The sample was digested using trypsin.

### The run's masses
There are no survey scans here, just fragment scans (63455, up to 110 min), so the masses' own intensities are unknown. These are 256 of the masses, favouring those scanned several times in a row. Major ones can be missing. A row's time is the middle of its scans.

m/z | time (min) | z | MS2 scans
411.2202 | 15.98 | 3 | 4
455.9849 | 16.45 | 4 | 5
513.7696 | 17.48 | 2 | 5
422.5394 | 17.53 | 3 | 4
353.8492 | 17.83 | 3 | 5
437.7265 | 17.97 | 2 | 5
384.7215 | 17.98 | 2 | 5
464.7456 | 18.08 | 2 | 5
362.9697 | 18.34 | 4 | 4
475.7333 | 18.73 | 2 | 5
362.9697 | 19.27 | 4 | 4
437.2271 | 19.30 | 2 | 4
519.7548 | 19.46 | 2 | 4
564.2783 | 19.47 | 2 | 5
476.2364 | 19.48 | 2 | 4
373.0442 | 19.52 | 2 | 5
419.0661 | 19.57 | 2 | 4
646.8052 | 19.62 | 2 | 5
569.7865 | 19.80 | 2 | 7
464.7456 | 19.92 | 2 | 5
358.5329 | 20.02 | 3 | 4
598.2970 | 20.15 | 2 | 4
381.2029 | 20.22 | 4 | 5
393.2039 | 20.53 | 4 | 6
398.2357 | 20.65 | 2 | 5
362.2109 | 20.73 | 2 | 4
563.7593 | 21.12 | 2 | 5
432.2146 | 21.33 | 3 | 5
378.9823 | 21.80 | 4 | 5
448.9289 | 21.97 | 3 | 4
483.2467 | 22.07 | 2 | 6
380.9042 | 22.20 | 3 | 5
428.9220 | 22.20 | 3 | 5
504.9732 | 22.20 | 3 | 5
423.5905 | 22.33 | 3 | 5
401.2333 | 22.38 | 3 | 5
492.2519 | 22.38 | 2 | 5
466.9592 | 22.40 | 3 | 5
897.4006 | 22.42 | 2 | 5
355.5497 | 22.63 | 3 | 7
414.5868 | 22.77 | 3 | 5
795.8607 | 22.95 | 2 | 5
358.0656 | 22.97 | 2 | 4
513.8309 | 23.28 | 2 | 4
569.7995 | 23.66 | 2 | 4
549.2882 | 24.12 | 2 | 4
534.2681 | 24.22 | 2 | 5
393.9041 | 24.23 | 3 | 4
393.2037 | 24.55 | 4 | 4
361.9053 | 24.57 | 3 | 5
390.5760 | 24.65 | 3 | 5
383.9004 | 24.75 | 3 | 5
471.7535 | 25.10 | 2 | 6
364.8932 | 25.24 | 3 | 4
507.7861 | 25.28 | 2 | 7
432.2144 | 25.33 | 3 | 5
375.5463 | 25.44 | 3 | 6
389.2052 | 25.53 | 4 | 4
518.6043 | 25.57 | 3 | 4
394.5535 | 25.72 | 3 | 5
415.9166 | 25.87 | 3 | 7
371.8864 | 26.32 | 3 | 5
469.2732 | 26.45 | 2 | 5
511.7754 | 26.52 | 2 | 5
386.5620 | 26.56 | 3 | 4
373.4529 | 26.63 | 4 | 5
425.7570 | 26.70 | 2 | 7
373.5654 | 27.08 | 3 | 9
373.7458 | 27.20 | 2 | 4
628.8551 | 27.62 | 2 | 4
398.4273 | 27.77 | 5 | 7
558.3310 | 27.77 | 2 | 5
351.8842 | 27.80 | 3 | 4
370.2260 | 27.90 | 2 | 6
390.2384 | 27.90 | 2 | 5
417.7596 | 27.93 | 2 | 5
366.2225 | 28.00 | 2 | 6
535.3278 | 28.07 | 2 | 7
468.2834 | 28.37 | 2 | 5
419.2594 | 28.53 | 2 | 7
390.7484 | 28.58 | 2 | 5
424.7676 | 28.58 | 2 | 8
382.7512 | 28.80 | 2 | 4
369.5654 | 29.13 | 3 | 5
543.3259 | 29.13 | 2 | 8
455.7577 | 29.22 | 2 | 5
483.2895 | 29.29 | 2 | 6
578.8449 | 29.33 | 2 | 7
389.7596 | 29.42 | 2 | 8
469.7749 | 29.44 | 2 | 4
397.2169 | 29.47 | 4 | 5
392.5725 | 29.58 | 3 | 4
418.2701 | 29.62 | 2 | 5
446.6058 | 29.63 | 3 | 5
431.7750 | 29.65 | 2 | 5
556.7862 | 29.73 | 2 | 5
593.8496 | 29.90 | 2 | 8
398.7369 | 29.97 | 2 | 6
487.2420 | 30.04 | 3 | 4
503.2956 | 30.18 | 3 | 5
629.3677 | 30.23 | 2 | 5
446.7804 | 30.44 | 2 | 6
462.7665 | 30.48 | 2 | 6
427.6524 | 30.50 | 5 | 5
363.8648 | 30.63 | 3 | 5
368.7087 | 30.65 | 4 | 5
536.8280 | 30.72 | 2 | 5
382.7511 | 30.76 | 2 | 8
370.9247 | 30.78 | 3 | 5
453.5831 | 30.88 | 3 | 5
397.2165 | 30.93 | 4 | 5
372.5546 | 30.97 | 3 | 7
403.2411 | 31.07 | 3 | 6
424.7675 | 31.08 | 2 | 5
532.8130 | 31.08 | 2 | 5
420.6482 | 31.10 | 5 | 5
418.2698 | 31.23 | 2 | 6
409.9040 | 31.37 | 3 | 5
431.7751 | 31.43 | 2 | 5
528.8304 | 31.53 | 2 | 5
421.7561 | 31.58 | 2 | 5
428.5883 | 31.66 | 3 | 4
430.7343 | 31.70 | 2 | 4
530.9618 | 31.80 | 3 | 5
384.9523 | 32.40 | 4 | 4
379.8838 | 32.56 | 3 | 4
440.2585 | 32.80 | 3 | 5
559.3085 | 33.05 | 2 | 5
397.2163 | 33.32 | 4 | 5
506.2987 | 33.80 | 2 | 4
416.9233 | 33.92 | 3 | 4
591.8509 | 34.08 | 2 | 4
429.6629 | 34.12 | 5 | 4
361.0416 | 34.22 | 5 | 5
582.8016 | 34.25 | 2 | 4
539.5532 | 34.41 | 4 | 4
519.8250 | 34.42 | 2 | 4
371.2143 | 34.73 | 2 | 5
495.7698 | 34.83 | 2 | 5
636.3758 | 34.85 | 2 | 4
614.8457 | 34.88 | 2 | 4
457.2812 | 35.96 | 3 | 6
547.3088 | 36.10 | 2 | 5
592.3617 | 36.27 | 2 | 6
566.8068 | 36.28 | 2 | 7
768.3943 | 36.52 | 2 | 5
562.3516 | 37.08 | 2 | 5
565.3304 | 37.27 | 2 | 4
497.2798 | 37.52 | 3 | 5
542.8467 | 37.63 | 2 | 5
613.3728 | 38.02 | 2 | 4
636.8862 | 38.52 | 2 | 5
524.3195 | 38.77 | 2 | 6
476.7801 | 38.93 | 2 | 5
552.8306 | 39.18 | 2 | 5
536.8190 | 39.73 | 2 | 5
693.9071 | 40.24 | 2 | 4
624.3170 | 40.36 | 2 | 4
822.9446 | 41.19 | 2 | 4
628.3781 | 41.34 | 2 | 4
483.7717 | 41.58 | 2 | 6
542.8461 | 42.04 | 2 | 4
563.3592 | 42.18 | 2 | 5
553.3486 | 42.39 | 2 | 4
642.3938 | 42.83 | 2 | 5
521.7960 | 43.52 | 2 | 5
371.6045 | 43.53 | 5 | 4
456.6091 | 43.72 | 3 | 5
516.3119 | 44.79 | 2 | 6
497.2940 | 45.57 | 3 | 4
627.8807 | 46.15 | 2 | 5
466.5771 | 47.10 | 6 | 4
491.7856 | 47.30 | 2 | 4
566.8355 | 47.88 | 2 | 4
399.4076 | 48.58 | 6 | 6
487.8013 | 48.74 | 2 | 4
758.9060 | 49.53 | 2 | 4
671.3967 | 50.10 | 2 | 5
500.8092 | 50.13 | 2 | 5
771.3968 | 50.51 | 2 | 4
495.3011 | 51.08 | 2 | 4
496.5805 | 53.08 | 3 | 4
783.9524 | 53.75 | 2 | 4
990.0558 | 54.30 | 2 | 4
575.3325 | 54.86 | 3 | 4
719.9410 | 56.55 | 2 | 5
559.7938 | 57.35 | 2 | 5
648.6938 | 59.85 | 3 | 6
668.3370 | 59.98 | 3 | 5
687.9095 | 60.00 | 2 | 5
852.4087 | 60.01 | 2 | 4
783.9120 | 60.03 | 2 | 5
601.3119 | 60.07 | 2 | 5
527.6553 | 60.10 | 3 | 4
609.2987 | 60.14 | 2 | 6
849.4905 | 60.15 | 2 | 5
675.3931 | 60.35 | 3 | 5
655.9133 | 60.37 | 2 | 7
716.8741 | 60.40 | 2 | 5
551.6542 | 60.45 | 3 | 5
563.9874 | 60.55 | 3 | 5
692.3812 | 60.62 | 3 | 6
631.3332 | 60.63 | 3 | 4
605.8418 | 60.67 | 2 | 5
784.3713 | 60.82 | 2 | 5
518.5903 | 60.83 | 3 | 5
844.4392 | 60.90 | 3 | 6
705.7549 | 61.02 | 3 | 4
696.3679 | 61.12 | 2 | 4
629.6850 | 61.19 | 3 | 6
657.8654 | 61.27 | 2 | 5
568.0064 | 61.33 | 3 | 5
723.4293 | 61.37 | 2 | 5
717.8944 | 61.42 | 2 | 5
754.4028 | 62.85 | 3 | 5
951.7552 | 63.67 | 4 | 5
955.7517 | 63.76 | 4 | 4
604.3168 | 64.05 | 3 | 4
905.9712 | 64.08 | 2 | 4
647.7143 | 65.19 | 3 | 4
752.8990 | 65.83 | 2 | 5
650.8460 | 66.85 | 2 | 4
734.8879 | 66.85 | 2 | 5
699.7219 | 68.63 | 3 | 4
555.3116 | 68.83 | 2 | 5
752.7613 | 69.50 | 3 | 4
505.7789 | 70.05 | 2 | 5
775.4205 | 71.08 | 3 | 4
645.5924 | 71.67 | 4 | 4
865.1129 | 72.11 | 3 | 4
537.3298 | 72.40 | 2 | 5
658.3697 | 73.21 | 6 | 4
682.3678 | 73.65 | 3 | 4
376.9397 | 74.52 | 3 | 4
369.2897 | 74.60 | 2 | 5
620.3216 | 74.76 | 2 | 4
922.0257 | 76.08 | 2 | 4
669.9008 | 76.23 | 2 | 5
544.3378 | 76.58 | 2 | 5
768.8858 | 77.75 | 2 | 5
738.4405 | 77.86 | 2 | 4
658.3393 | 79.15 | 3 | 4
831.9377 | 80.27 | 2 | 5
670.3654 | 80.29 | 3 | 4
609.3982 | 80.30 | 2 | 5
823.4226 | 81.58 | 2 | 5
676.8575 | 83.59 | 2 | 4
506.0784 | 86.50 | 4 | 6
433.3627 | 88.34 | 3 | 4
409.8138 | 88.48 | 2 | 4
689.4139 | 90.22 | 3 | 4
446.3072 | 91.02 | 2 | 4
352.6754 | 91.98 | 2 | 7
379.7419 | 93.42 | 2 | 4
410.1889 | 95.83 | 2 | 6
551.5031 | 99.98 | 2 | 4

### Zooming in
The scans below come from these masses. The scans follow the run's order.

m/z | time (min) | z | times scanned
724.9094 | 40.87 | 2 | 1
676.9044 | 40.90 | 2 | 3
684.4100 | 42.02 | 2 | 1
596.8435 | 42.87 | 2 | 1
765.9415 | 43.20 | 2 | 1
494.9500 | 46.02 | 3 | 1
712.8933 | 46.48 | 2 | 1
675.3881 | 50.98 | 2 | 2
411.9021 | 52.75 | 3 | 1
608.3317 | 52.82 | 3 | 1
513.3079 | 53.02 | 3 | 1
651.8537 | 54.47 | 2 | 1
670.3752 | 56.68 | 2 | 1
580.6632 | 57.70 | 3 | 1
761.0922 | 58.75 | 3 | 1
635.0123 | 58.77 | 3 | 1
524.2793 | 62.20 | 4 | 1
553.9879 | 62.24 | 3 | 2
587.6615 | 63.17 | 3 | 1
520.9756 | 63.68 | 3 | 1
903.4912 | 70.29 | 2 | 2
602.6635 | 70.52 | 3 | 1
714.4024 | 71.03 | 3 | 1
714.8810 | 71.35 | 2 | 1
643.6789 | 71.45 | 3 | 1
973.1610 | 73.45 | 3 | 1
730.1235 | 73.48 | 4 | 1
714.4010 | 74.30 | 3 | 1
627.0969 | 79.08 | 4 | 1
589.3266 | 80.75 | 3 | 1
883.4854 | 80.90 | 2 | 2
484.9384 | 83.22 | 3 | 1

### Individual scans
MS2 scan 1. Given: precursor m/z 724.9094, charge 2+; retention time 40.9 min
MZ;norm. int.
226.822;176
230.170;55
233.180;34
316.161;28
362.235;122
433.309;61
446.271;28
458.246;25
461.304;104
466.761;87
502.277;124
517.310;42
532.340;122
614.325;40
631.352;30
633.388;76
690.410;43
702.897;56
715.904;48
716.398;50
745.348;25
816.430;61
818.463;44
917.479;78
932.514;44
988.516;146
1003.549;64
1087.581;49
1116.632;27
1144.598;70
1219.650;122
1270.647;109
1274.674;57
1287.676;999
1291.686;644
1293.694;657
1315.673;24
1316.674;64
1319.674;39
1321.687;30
What it could be:
1) [TMTpro]-GVATGQNALGTR	0.99
Annotated peaks: 316.161 [y3-NH3], 362.235 [b1], 433.309 [a2], 446.271 [y4], 461.304 [b2], 517.310 [y5], 532.340 [b3], 614.325 [y6-NH3], 631.352 [y6], 633.388 [b4], 690.410 [b5], 715.904 [precursor-H2O++], 716.398 [precursor-NH3++], 816.430 [y8], 818.463 [b6], 917.479 [y9], 932.514 [b7], 988.516 [y10], 1003.549 [b8], 1087.581 [y11], 1116.632 [b9]

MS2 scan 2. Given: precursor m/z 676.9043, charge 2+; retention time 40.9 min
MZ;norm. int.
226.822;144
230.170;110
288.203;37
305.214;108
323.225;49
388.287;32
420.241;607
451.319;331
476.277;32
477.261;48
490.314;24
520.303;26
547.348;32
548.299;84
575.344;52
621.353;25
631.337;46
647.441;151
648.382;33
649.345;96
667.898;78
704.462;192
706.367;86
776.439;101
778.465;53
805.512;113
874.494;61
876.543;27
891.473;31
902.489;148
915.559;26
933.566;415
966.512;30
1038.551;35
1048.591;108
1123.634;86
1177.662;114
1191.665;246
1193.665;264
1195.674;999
What it could be:
1) [TMTpro]-N[Deamidated]GATGPVK[TMTpro]	0.99
Annotated peaks: 305.214 [whole tag], 420.241 [b1], 451.319 [y1], 477.261 [b2], 520.303 [a3], 548.299 [b3], 621.353 [a4], 631.337 [b4-H2O], 647.441 [y3], 649.345 [b4], 667.898 [precursor-H2O++], 704.462 [y4], 706.367 [b5], 805.512 [y5], 874.494 [a7], 876.543 [y6], 902.489 [b7], 915.559 [y7-H2O], 933.566 [y7]

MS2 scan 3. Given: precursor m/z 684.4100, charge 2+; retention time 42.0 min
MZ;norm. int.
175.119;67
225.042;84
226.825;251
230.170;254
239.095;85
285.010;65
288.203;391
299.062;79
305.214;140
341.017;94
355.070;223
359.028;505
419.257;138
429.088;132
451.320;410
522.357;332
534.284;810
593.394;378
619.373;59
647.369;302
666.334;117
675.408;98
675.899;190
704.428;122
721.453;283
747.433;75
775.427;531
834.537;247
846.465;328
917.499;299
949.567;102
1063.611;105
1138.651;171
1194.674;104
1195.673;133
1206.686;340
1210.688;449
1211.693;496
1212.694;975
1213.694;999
What it could be:
1) [TMTpro]-NDIQAAK[TMTpro]	0.99
Annotated peaks: 305.214 [whole tag], 419.257 [b1], 451.320 [y1], 522.357 [y2], 534.284 [b2], 593.394 [y3], 619.373 [a3], 647.369 [b3], 675.408 [precursor-H2O++], 675.899 [precursor-NH3++], 704.428 [y4-NH3], 721.453 [y4], 747.433 [a4], 775.427 [b4], 834.537 [y5], 846.465 [b5], 917.499 [b6], 949.567 [y6]

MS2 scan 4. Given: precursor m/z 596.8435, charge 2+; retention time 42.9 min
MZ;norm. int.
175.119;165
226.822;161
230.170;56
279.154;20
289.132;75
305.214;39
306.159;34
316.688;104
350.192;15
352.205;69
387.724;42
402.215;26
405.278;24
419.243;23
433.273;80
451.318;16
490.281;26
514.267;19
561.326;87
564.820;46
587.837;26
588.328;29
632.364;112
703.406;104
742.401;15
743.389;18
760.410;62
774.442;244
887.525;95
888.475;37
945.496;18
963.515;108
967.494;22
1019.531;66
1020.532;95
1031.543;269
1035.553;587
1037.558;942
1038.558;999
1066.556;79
What it could be:
1) [TMTpro]-QQAAAIMR	0.99
Annotated peaks: 175.119 [y1], 289.132 [y2-NH3], 305.214 [whole tag], 306.159 [y2], 402.215 [y3-NH3], 405.278 [a1], 419.243 [y3], 433.273 [b1], 490.281 [y4], 561.326 [b2], 587.837 [precursor-H2O++], 588.328 [precursor-NH3++], 632.364 [b3], 703.406 [b4], 743.389 [y7-NH3], 760.410 [y7], 774.442 [b5], 887.525 [b6]

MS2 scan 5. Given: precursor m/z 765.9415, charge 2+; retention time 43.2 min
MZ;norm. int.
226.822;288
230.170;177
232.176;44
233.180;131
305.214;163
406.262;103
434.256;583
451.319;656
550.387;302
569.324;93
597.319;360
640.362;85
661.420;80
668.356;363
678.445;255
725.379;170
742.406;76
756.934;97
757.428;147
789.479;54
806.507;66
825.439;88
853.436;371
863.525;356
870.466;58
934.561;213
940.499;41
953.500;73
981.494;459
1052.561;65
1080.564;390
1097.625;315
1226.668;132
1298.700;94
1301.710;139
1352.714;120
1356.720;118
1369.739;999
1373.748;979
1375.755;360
What it could be:
1) [TMTpro]-EYAGQQVK[TMTpro]	0.99
Annotated peaks: 305.214 [whole tag], 406.262 [a1], 434.256 [b1], 451.319 [y1], 550.387 [y2], 569.324 [a2], 597.319 [b2], 640.362 [a3], 661.420 [y3-NH3], 668.356 [b3], 678.445 [y3], 725.379 [b4], 756.934 [precursor-H2O++], 757.428 [precursor-NH3++], 789.479 [y4-NH3], 806.507 [y4], 825.439 [a5], 853.436 [b5], 863.525 [y5], 934.561 [y6], 953.500 [a6], 981.494 [b6], 1052.561 [a7], 1080.564 [b7], 1097.625 [y7]

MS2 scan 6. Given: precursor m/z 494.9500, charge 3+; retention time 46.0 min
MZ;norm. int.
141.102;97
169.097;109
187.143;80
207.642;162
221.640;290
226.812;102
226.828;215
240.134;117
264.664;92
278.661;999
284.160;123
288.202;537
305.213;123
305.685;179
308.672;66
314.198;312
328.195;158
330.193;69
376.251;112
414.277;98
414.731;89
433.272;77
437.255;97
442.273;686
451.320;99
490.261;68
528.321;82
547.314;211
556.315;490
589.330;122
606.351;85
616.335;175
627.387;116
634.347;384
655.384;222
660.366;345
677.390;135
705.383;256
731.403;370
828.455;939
What it could be:
1) [TMTpro]-HNVPAAVSDLR	0.99
Annotated peaks: 141.102 [internal-PA-CO], 169.097 [internal-PA], 221.640 [b1++], 240.134 [internal-PAA], 278.661 [b2++], 288.202 [y2], 305.213 [whole tag], 328.195 [b3++], 414.277 [a1], 414.731 [y8++], 442.273 [b1], 490.261 [y4], 528.321 [a2], 556.315 [b2], 589.330 [y5], 627.387 [a3], 655.384 [b3], 660.366 [y6], 731.403 [y7], 828.455 [y8]

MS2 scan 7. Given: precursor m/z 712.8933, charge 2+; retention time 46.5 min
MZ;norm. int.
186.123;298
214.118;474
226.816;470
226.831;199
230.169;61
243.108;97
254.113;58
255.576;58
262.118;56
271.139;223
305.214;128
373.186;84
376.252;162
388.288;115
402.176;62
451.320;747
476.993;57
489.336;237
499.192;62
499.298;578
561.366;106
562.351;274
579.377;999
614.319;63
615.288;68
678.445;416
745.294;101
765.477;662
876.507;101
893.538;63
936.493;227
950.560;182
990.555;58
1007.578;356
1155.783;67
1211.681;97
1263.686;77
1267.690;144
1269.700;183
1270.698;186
What it could be:
1) NVGFGGQSVQK[TMTpro]	0.99
Annotated peaks: 186.123 [a2], 214.118 [b2], 243.108 [internal-GGQ], 254.113 [b3-NH3], 262.118 [internal-GFG], 271.139 [b3], 305.214 [whole tag], 451.320 [y1], 561.366 [y2-H2O], 562.351 [y2-NH3], 579.377 [y2], 678.445 [y3], 765.477 [y4], 876.507 [y5-NH3], 893.538 [y5], 950.560 [y6], 990.555 [y7-NH3], 1007.578 [y7]

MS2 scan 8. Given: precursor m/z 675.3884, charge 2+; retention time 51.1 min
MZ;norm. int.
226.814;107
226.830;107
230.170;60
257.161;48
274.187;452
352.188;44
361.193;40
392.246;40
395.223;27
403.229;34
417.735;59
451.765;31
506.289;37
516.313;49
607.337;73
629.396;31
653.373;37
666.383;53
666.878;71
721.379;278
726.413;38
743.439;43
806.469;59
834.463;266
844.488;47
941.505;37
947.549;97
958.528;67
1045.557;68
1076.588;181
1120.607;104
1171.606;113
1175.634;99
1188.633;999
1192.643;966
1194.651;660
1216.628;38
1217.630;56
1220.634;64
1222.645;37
What it could be:
1) [TMTpro]-SNTNIIEVR	0.99
Annotated peaks: 257.161 [y2-NH3], 274.187 [y2], 392.246 [b1], 403.229 [y3], 506.289 [b2], 516.313 [y4], 607.337 [b3], 629.396 [y5], 666.383 [precursor-H2O++], 666.878 [precursor-NH3++], 721.379 [b4], 726.413 [y6-NH3], 743.439 [y6], 806.469 [a5], 834.463 [b5], 844.488 [y7], 941.505 [y8-NH3], 947.549 [b6], 958.528 [y8], 1076.588 [b7]

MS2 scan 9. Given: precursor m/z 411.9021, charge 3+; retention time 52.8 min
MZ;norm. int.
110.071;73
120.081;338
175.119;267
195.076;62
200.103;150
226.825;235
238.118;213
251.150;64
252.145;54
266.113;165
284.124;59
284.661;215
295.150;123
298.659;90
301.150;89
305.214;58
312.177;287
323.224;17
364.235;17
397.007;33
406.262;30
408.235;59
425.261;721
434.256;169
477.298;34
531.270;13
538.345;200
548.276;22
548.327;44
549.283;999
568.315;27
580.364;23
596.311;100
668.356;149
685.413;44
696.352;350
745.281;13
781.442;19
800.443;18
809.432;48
What it could be:
1) [TMTpro]-EDFIIHR	0.99
Annotated peaks: 110.071 [immonium H], 120.081 [immonium F], 175.119 [y1], 251.150 [internal-IH], 295.150 [y2-NH3], 305.214 [whole tag], 312.177 [y2], 364.235 [internal-IIH], 406.262 [a1], 408.235 [y3-NH3], 425.261 [y3], 434.256 [b1], 531.270 [b2-H2O], 538.345 [y4], 549.283 [b2], 668.356 [a3], 685.413 [y5], 696.352 [b3], 781.442 [a4], 800.443 [y6], 809.432 [b4]

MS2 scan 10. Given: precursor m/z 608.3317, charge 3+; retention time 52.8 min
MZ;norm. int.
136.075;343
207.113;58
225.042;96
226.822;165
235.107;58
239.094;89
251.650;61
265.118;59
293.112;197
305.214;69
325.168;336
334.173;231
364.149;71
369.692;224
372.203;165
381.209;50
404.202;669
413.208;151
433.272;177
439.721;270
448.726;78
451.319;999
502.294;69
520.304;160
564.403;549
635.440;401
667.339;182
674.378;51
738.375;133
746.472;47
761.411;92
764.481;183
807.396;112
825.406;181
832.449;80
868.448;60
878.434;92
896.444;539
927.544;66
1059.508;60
What it could be:
1) [TMTpro]-QSM[Oxidation]ASAYEAIK[TMTpro]	0.99
Annotated peaks: 136.075 [immonium Y], 207.113 [internal-AY-CO], 235.107 [internal-AY], 265.118 [internal-YE-CO], 293.112 [internal-YE], 305.214 [whole tag], 364.149 [internal-AYE], 433.272 [b1], 451.319 [y1], 502.294 [b2-H2O], 520.304 [b2], 564.403 [y2], 635.440 [y3], 667.339 [b3], 674.378 [b4-CH4SO], 738.375 [b4], 746.472 [y4-H2O], 761.411 [b5-CH4SO], 764.481 [y4], 807.396 [b5-H2O], 825.406 [b5], 832.449 [b6-CH4SO], 868.448 [a6], 878.434 [b6-H2O], 896.444 [b6], 927.544 [y5], 1059.508 [b7]

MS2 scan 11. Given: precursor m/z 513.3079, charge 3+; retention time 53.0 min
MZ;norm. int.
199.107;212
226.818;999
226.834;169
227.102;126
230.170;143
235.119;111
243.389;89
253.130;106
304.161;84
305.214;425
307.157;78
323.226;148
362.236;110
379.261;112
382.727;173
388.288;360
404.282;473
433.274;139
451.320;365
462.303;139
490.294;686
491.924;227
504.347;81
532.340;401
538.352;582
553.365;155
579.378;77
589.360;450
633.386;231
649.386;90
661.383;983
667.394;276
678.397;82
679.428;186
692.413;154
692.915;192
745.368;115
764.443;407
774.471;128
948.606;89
What it could be:
1) [TMTpro]-VQELPESK[TMTpro]	0.99
Annotated peaks: 199.107 [internal-PE-CO], 227.102 [internal-PE], 305.214 [whole tag], 382.727 [y4++], 404.282 [b1], 451.320 [y1], 504.347 [a2], 532.340 [b2], 538.352 [y2], 633.386 [a3], 649.386 [y3-H2O], 661.383 [b3], 667.394 [y3], 764.443 [y4], 774.471 [b4]

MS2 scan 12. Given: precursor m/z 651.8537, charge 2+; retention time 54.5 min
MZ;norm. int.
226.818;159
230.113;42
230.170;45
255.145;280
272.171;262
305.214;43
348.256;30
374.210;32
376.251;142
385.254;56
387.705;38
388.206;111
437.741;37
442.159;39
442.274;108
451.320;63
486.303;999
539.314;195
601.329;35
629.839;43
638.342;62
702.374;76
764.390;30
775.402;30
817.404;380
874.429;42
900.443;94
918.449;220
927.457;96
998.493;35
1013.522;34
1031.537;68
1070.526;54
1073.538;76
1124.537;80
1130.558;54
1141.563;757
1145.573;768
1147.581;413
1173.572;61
What it could be:
1) [TMTpro]-AYYDTIPR	0.99
Annotated peaks: 255.145 [y2-NH3], 272.171 [y2], 305.214 [whole tag], 348.256 [a1], 376.251 [b1], 385.254 [y3], 442.159 [internal-YYD], 486.303 [y4], 539.314 [b2], 601.329 [y5], 702.374 [b3], 764.390 [y6], 817.404 [b4], 900.443 [b5-H2O], 918.449 [b5], 927.457 [y7], 1013.522 [b6-H2O], 1031.537 [b6]

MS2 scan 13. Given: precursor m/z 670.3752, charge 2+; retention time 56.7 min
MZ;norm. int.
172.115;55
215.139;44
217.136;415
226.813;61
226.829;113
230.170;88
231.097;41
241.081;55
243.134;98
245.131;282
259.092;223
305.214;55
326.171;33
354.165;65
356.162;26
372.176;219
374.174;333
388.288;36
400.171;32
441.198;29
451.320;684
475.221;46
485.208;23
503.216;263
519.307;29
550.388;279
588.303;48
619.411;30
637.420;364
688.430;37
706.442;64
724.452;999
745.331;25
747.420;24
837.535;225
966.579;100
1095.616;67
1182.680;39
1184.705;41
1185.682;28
What it could be:
1) MLEEISSVK[TMTpro]	0.99
Annotated peaks: 215.139 [internal-LE-CO], 217.136 [a2], 231.097 [internal-EE-CO], 241.081 [internal-EE-H2O], 243.134 [internal-LE], 245.131 [b2], 259.092 [internal-EE], 305.214 [whole tag], 354.165 [internal-LEE-H2O], 356.162 [b3-H2O], 372.176 [internal-LEE], 374.174 [b3], 451.320 [y1], 475.221 [a4], 485.208 [b4-H2O], 503.216 [b4], 550.388 [y2], 619.411 [y3-H2O], 637.420 [y3], 706.442 [y4-H2O], 724.452 [y4], 837.535 [y5], 966.579 [y6], 1095.616 [y7]

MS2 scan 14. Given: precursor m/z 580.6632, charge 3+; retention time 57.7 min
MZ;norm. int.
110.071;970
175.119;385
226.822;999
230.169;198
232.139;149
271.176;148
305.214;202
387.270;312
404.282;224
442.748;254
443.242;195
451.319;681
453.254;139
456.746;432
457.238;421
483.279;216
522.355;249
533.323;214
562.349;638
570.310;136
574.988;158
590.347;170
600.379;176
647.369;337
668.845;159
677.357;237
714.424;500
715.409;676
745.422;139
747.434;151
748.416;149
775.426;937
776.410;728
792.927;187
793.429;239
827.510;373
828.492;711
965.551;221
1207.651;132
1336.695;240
What it could be:
1) [TMTpro]-VEGGQHLNVN[Deamidated]VLR	0.65
2) [TMTpro]-VEGGQHLN[Deamidated]VNVLR	0.30
Annotated peaks, assuming the first: 110.071 [immonium H], 175.119 [y1], 271.176 [y2-NH3], 305.214 [whole tag], 387.270 [y3], 404.282 [b1], 456.746 [b6++], 483.279 [y8++], 533.323 [b2], 562.349 [a3], 570.310 [b8++], 574.988 [precursor-NH3+++], 590.347 [b3], 647.369 [b4], 668.845 [y12++], 677.357 [b10++], 715.409 [y6], 747.434 [a5], 775.426 [b5], 828.492 [y7], 965.551 [y8], 1207.651 [y11], 1336.695 [y12]

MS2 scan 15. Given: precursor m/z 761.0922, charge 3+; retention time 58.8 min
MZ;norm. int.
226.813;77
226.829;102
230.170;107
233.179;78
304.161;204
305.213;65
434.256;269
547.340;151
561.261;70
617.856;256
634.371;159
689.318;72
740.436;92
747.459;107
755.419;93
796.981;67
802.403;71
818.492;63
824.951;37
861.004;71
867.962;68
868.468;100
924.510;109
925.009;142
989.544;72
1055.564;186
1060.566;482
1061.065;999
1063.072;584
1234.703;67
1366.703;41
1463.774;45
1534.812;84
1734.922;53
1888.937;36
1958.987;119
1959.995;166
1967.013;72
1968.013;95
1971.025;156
What it could be:
1) [TMTpro]-EISIANDK[TMTpro]LQQEER	0.99
Annotated peaks: 304.161 [y2], 305.213 [whole tag], 434.256 [b1], 547.340 [b2], 561.261 [y4], 617.856 [y7++], 634.371 [b3], 689.318 [y5], 740.436 [b8++], 747.459 [b4], 755.419 [precursor-NH3+++], 796.981 [b9++], 802.403 [y6], 818.492 [b5], 861.004 [b10++], 867.962 [y12++], 868.468 [y12++ 13C], 924.510 [y13++], 925.009 [y13++ 13C], 1234.703 [y7], 1463.774 [y9], 1534.812 [y10], 1734.922 [y12]

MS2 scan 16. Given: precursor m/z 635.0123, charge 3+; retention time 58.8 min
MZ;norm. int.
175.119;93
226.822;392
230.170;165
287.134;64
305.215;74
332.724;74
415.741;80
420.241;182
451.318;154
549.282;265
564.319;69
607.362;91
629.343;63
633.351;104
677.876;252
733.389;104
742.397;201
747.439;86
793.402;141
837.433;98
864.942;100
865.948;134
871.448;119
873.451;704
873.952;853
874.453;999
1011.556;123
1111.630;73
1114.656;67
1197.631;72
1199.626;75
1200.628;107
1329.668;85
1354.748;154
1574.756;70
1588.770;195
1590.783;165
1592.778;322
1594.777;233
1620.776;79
What it could be:
1) [TMTpro]-DEPFVSMEGK[TMTpro]R	0.99
Annotated peaks: 175.119 [y1], 305.215 [whole tag], 332.724 [y3++], 420.241 [b1], 549.282 [b2], 629.343 [y8++], 677.876 [y9++], 733.389 [y10-H2O++], 742.397 [y10++], 793.402 [b4], 874.453 [b5-H2O], 1011.556 [y6], 1354.748 [y9]

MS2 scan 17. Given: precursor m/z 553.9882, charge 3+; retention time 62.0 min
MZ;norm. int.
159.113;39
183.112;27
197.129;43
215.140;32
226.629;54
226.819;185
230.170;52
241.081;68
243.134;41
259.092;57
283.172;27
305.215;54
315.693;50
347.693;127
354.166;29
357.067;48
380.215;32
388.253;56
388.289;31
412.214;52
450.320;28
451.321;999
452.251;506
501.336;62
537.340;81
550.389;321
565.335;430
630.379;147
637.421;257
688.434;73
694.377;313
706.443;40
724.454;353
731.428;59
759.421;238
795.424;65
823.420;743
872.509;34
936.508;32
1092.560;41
Relative to scan 13, this peptide measures about 320.21 Da heavier. Shared peaks include scan 13's y1, y2, y3 and y4. Shifted by that mass: that scan's b2 to 565.335, b3 to 694.377, b4 to 823.420.
What it could be:
1) [TMTpro]-M[Oxidation]LEEISSVK[TMTpro]	0.99
Annotated peaks: 215.140 [internal-LE-CO], 241.081 [internal-EE-H2O], 243.134 [internal-LE], 259.092 [internal-EE], 305.215 [whole tag], 451.321 [y1], 452.251 [b1], 501.336 [b2-CH4SO], 537.340 [a2], 550.389 [y2], 565.335 [b2], 630.379 [b3-CH4SO], 637.421 [y3], 694.377 [b3], 706.443 [y4-H2O], 724.454 [y4], 759.421 [b4-CH4SO], 795.424 [a4], 823.420 [b4], 872.509 [b5-CH4SO], 936.508 [b5], 1092.560 [b7-H2O]

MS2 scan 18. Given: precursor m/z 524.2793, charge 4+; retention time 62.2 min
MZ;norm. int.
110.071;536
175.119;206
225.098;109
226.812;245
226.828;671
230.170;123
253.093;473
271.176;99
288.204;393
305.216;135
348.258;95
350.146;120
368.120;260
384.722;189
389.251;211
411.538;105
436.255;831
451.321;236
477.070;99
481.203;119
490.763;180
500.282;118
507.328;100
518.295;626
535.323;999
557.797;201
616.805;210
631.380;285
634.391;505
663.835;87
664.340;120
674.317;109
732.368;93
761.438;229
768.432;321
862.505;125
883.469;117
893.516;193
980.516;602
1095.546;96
What it could be:
1) [TMTpro]-MVVLDHDPDHIETLR	0.99
Annotated peaks: 110.071 [immonium H], 175.119 [y1], 225.098 [internal-DH-CO], 253.093 [internal-DH], 271.176 [y2-NH3], 288.204 [y2], 305.216 [whole tag], 350.146 [internal-HDP], 368.120 [internal-DHD], 384.722 [y6++], 389.251 [y3], 411.538 [y10+++], 436.255 [b1], 481.203 [internal-LDHD], 490.763 [y8++], 500.282 [b6++], 507.328 [a2], 518.295 [y4], 535.323 [b2], 557.797 [b7++], 616.805 [y10++], 631.380 [y5], 634.391 [b3], 663.835 [b9++], 664.340 [b9++ 13C], 674.317 [y11++], 732.368 [b10++], 768.432 [y6], 862.505 [b5], 883.469 [y7], 980.516 [y8], 1095.546 [y9]

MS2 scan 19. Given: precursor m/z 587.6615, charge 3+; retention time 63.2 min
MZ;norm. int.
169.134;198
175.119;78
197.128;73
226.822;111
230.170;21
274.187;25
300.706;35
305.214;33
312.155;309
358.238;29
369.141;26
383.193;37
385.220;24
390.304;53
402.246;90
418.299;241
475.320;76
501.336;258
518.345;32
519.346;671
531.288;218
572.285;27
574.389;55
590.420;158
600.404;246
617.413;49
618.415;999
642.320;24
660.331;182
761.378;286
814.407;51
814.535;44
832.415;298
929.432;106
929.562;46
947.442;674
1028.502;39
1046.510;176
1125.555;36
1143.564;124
What it could be:
1) [TMTpro]-ITVPVDATEEQVR	0.99
Annotated peaks: 169.134 [internal-VP-CO], 175.119 [y1], 197.128 [internal-VP], 274.187 [y2], 305.214 [whole tag], 312.155 [internal-PVD], 383.193 [internal-PVDA], 385.220 [y3-NH3], 390.304 [a1], 402.246 [y3], 418.299 [b1], 501.336 [b2-H2O], 519.346 [b2], 531.288 [y4], 572.285 [y10++], 590.420 [a3], 600.404 [b3-H2O], 618.415 [b3], 642.320 [y5-H2O], 660.331 [y5], 761.378 [y6], 814.407 [y7-H2O], 814.535 [b5], 832.415 [y7], 929.432 [y8-H2O], 929.562 [b6], 947.442 [y8], 1028.502 [y9-H2O], 1046.510 [y9], 1125.555 [y10-H2O], 1143.564 [y10]

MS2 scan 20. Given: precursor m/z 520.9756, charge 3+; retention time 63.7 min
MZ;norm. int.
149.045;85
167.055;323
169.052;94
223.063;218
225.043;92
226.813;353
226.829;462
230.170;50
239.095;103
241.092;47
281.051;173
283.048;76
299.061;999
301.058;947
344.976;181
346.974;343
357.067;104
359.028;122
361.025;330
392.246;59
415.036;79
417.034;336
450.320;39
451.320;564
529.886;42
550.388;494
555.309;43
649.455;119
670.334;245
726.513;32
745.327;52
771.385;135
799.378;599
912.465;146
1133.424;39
What it could be:
1) [TMTpro]-SYDEIVVK[TMTpro]	0.99
Annotated peaks: 392.246 [b1], 451.320 [y1], 550.388 [y2], 555.309 [b2], 649.455 [y3], 670.334 [b3], 771.385 [a4], 799.378 [b4], 912.465 [b5]

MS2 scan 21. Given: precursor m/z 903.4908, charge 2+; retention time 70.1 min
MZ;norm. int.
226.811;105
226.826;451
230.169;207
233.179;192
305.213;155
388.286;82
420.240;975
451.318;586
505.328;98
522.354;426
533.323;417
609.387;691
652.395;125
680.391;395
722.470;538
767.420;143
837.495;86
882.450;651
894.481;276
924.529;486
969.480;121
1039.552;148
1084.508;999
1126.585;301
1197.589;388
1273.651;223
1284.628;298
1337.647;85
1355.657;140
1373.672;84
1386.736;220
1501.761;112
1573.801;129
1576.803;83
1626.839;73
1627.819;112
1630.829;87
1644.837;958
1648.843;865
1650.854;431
What it could be:
1) [TMTpro]-DIFSDSDISAK[TMTpro]	0.99
Annotated peaks: 305.213 [whole tag], 420.240 [b1], 451.318 [y1], 505.328 [a2], 522.354 [y2], 533.323 [b2], 609.387 [y3], 652.395 [a3], 680.391 [b3], 722.470 [y4], 767.420 [b4], 837.495 [y5], 882.450 [b5], 894.481 [precursor-H2O++], 924.529 [y6], 969.480 [b6], 1039.552 [y7], 1084.508 [b7], 1126.585 [y8], 1197.589 [b8], 1273.651 [y9], 1284.628 [b9], 1337.647 [b10-H2O], 1355.657 [b10], 1386.736 [y10]

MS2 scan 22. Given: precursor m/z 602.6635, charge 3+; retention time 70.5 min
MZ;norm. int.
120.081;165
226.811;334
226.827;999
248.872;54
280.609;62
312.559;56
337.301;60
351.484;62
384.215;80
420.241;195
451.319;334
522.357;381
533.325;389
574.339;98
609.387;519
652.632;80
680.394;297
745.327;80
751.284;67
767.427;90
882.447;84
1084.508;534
Same neutral mass as scan 21, in a different charge state and at about the same time. Shared peaks include scan 21's b2, b3, b4, b5, b7, y1, y2 and y3.
What it could be:
1) [TMTpro]-DIFSDSDISAK[TMTpro]	0.99
Annotated peaks: 120.081 [immonium F], 420.241 [b1], 451.319 [y1], 522.357 [y2], 533.325 [b2], 609.387 [y3], 680.394 [b3], 767.427 [b4], 882.447 [b5], 1084.508 [b7]

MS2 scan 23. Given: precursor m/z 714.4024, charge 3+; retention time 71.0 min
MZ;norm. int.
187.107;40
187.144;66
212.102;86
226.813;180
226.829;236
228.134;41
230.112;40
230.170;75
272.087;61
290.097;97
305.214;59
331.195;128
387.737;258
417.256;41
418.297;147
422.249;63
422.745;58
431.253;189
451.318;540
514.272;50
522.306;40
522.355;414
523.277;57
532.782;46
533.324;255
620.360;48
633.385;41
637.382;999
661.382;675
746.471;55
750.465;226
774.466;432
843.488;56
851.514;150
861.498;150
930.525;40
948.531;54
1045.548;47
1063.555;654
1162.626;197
What it could be:
1) [TMTpro]-IDQLSSDVQTLN[Deamidated]AK[TMTpro]	0.99
Annotated peaks: 212.102 [internal-QT-H2O], 228.134 [internal-VQ], 230.112 [internal-QT], 272.087 [internal-SSD-H2O], 290.097 [internal-SSD], 305.214 [whole tag], 417.256 [y5-H2O++], 418.297 [b1], 451.318 [y1], 522.355 [y2], 533.324 [b2], 620.360 [y3-NH3], 633.385 [a3], 637.382 [y3], 661.382 [b3], 746.471 [a4], 750.465 [y4], 774.466 [b4], 843.488 [b5-H2O], 851.514 [y5], 861.498 [b5], 930.525 [b6-H2O], 948.531 [b6], 1045.548 [b7-H2O], 1063.555 [b7], 1162.626 [b8]

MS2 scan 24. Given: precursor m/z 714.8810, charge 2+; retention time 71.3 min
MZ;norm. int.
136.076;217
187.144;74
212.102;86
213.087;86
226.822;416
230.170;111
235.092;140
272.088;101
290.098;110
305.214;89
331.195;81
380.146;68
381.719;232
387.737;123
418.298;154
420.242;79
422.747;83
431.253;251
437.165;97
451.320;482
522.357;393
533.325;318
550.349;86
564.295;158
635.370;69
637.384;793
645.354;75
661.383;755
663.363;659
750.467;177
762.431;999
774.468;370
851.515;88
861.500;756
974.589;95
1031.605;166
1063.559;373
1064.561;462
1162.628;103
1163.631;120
What it could be:
1) [TMTpro]-DGSVVVLGYTD	0.99
Annotated peaks: 136.076 [immonium Y], 235.092 [y2], 305.214 [whole tag], 380.146 [y3-H2O], 420.242 [b1], 437.165 [y4-H2O], 564.295 [b3], 635.370 [a4], 645.354 [b4-H2O], 663.363 [b4], 762.431 [b5], 861.500 [b6], 974.589 [b7], 1031.605 [b8]

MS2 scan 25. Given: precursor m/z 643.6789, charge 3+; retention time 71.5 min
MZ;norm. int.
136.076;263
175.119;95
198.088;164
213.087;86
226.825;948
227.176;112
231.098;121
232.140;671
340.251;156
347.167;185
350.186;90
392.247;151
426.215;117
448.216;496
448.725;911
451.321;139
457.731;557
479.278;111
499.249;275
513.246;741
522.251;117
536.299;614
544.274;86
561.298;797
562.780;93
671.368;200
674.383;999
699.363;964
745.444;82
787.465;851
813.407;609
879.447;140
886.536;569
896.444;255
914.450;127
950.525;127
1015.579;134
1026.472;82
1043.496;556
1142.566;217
What it could be:
1) [TMTpro]-SSGYNTEVILLTDGR	0.99
Annotated peaks: 136.076 [immonium Y], 175.119 [y1], 213.087 [internal-TE-H2O], 227.176 [internal-IL], 231.098 [internal-TE], 232.140 [y2], 347.167 [y3], 392.247 [b1], 448.216 [y4], 479.278 [b2], 536.299 [b3], 544.274 [y5-NH3], 561.298 [y5], 671.368 [a4], 674.383 [y6], 699.363 [b4], 787.465 [y7], 813.407 [b5], 886.536 [y8], 896.444 [b6-H2O], 914.450 [b6], 1015.579 [y9], 1026.472 [b7-NH3], 1043.496 [b7], 1142.566 [b8]

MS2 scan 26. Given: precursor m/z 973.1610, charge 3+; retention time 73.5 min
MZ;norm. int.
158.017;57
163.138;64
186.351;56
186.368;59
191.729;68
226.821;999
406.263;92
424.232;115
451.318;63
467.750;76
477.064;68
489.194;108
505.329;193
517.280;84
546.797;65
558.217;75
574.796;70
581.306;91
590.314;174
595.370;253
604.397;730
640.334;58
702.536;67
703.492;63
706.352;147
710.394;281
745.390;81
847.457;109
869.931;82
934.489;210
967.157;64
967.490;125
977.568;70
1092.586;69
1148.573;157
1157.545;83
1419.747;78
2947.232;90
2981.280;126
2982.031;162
What it could be:
1) [TMTpro]-TVVPFEDSMTSTAVDVSHDGSK[TMTpro]	0.99
Annotated peaks: 406.263 [b1], 424.232 [y5++], 451.318 [y1], 467.750 [y6++], 489.194 [internal-PFED], 505.329 [b2], 517.280 [y7++], 574.796 [y8++], 595.370 [y3], 604.397 [b3], 710.394 [y4], 847.457 [y5], 869.931 [y14++], 934.489 [y6], 967.157 [precursor-H2O+++], 967.490 [precursor-NH3+++], 977.568 [b6], 1092.586 [b7], 1148.573 [y8], 1157.545 [y19++], 1419.747 [y11]

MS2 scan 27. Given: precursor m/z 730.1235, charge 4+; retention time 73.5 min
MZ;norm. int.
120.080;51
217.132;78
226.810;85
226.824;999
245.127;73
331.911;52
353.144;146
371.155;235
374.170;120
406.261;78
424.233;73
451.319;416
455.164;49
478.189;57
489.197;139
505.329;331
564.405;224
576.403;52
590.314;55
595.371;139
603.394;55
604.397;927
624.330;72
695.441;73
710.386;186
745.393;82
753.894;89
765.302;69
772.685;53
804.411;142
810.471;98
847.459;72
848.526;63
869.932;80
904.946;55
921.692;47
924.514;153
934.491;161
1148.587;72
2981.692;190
The same neutral mass as scan 26, in a different charge state and at about the same time. The peaks in common include scan 26's b3, y1, y3, y5, y5++, y6, y8 and y14++.
What it could be:
1) [TMTpro]-TVVPFEDSMTSTAVDVSHDGSK[TMTpro]	0.99
Annotated peaks: 120.080 [immonium F], 217.132 [internal-PF-CO], 245.127 [internal-PF], 374.170 [internal-PFE], 406.261 [b1], 424.233 [y5++], 451.319 [y1], 489.197 [internal-PFED], 505.329 [b2], 576.403 [a3], 595.371 [y3], 604.397 [b3], 624.330 [y9++], 753.894 [y12++], 804.411 [y13++], 847.459 [y5], 848.526 [b5], 869.932 [y14++], 934.491 [y6], 1148.587 [y8]

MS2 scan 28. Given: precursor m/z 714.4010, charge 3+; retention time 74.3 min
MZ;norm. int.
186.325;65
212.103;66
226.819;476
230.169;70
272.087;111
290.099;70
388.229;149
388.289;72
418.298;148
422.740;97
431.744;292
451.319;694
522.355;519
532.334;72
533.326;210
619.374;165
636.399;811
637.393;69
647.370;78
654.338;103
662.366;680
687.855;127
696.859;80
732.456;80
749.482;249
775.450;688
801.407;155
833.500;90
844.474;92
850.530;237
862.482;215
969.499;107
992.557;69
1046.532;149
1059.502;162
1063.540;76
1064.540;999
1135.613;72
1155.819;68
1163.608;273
The same precursor as scan 23, but 3 min later. A modification may sit on another residue here, which would move the fragments between the two sites. The peaks in common include scan 23's b1, b2, y1 and y2.
What it could be:
1) [TMTpro]-IDQ[Deamidated]LSSDVQTLNAK[TMTpro]	0.99
Annotated peaks: 272.087 [internal-SSD-H2O], 290.099 [internal-SSD], 418.298 [b1], 451.319 [y1], 522.355 [y2], 533.326 [b2], 619.374 [y3-NH3], 636.399 [y3], 662.366 [b3], 732.456 [y4-NH3], 749.482 [y4], 775.450 [b4], 833.500 [y5-NH3], 844.474 [b5-H2O], 850.530 [y5], 862.482 [b5], 1046.532 [b7-H2O], 1064.540 [b7], 1135.613 [a8], 1163.608 [b8]

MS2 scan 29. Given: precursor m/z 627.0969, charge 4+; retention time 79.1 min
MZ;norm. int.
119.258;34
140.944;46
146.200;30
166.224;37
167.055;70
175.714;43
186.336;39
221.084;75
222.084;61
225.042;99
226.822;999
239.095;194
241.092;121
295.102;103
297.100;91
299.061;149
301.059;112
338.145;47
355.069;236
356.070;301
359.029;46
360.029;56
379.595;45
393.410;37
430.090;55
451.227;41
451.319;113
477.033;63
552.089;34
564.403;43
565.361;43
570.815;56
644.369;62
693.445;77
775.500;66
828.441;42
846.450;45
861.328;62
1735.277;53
What it could be: none found

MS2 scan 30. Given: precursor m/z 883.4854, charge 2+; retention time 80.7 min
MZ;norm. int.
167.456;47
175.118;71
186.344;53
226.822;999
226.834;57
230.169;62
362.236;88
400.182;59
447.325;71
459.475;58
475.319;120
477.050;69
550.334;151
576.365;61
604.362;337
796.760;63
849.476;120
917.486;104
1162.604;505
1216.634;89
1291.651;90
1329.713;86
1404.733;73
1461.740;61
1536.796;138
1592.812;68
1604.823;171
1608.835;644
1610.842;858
What it could be:
1) [TMTpro]-GLEPSELGELVYR	0.99
Annotated peaks: 175.118 [y1], 362.236 [b1], 447.325 [a2], 475.319 [b2], 550.334 [y4], 576.365 [a3], 604.362 [b3], 849.476 [y7], 917.486 [b6], 1162.604 [y10], 1216.634 [b9], 1291.651 [y11], 1329.713 [b10], 1404.733 [y12]

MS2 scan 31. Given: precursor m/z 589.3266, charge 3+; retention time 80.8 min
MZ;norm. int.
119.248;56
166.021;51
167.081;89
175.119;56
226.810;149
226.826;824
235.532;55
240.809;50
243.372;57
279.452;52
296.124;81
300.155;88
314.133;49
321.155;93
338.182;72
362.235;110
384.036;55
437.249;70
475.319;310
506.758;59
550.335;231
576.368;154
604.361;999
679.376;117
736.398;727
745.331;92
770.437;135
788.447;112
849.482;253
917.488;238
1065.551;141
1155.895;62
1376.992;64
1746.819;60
Same neutral mass as scan 30, at another charge and at about the same time. Recurring here: scan 30's b1, b2, b3, b6, y1, y4 and y7.
What it could be:
1) [TMTpro]-GLEPSELGELVYR	0.99
Annotated peaks: 175.119 [y1], 296.124 [internal-EPS-H2O], 300.155 [internal-ELG], 314.133 [internal-EPS], 321.155 [y2-NH3], 338.182 [y2], 362.235 [b1], 437.249 [y3], 475.319 [b2], 550.335 [y4], 576.368 [a3], 604.361 [b3], 679.376 [y5], 736.398 [y6], 770.437 [b5-H2O], 788.447 [b5], 849.482 [y7], 917.488 [b6], 1065.551 [y9]

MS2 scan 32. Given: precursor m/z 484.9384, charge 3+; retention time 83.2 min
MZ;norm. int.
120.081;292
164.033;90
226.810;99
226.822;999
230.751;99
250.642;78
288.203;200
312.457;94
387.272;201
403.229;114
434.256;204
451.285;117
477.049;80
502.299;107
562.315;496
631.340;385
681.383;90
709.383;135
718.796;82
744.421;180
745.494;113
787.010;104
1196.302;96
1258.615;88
What it could be:
1) [TMTpro]-EQFLEDLVR	0.99
Annotated peaks: 120.081 [immonium F], 387.272 [y3], 434.256 [b1], 502.299 [y4], 562.315 [b2], 631.340 [y5], 681.383 [a3], 709.383 [b3], 744.421 [y6]

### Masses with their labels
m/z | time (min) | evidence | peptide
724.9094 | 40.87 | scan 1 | [TMTpro]-GVATGQNALGTR
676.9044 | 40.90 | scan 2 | [TMTpro]-N[Deamidated]GATGPVK[TMTpro]
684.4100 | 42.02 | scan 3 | [TMTpro]-NDIQAAK[TMTpro]
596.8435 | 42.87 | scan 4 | [TMTpro]-QQAAAIMR
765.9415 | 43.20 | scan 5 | [TMTpro]-EYAGQQVK[TMTpro]
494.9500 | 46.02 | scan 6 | [TMTpro]-HNVPAAVSDLR
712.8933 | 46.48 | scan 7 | NVGFGGQSVQK[TMTpro]
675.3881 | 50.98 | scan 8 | [TMTpro]-SNTNIIEVR
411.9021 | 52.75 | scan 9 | [TMTpro]-EDFIIHR
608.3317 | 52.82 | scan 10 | [TMTpro]-QSM[Oxidation]ASAYEAIK[TMTpro]
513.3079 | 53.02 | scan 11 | [TMTpro]-VQELPESK[TMTpro]
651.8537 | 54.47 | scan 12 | [TMTpro]-AYYDTIPR
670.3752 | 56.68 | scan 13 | MLEEISSVK[TMTpro]
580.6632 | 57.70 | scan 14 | [TMTpro]-VEGGQHLNVN[Deamidated]VLR (site uncertain)
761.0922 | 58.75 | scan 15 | [TMTpro]-EISIANDK[TMTpro]LQQEER
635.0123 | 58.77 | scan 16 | [TMTpro]-DEPFVSMEGK[TMTpro]R
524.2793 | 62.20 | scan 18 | [TMTpro]-MVVLDHDPDHIETLR
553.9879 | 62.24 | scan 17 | [TMTpro]-M[Oxidation]LEEISSVK[TMTpro]
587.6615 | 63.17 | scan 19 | [TMTpro]-ITVPVDATEEQVR
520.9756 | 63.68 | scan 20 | [TMTpro]-SYDEIVVK[TMTpro]
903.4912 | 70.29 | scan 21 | [TMTpro]-DIFSDSDISAK[TMTpro]
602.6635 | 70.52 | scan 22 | [TMTpro]-DIFSDSDISAK[TMTpro]
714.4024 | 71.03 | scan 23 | [TMTpro]-IDQLSSDVQTLN[Deamidated]AK[TMTpro]
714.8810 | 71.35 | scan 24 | [TMTpro]-DGSVVVLGYTD
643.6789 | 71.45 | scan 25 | [TMTpro]-SSGYNTEVILLTDGR
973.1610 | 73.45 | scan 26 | [TMTpro]-TVVPFEDSMTSTAVDVSHDGSK[TMTpro]
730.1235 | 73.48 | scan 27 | [TMTpro]-TVVPFEDSMTSTAVDVSHDGSK[TMTpro]
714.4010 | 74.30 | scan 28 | [TMTpro]-IDQ[Deamidated]LSSDVQTLNAK[TMTpro]
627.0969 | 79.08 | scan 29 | not assigned
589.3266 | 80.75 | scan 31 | [TMTpro]-GLEPSELGELVYR
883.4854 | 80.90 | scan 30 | [TMTpro]-GLEPSELGELVYR
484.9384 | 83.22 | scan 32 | [TMTpro]-EQFLEDLVR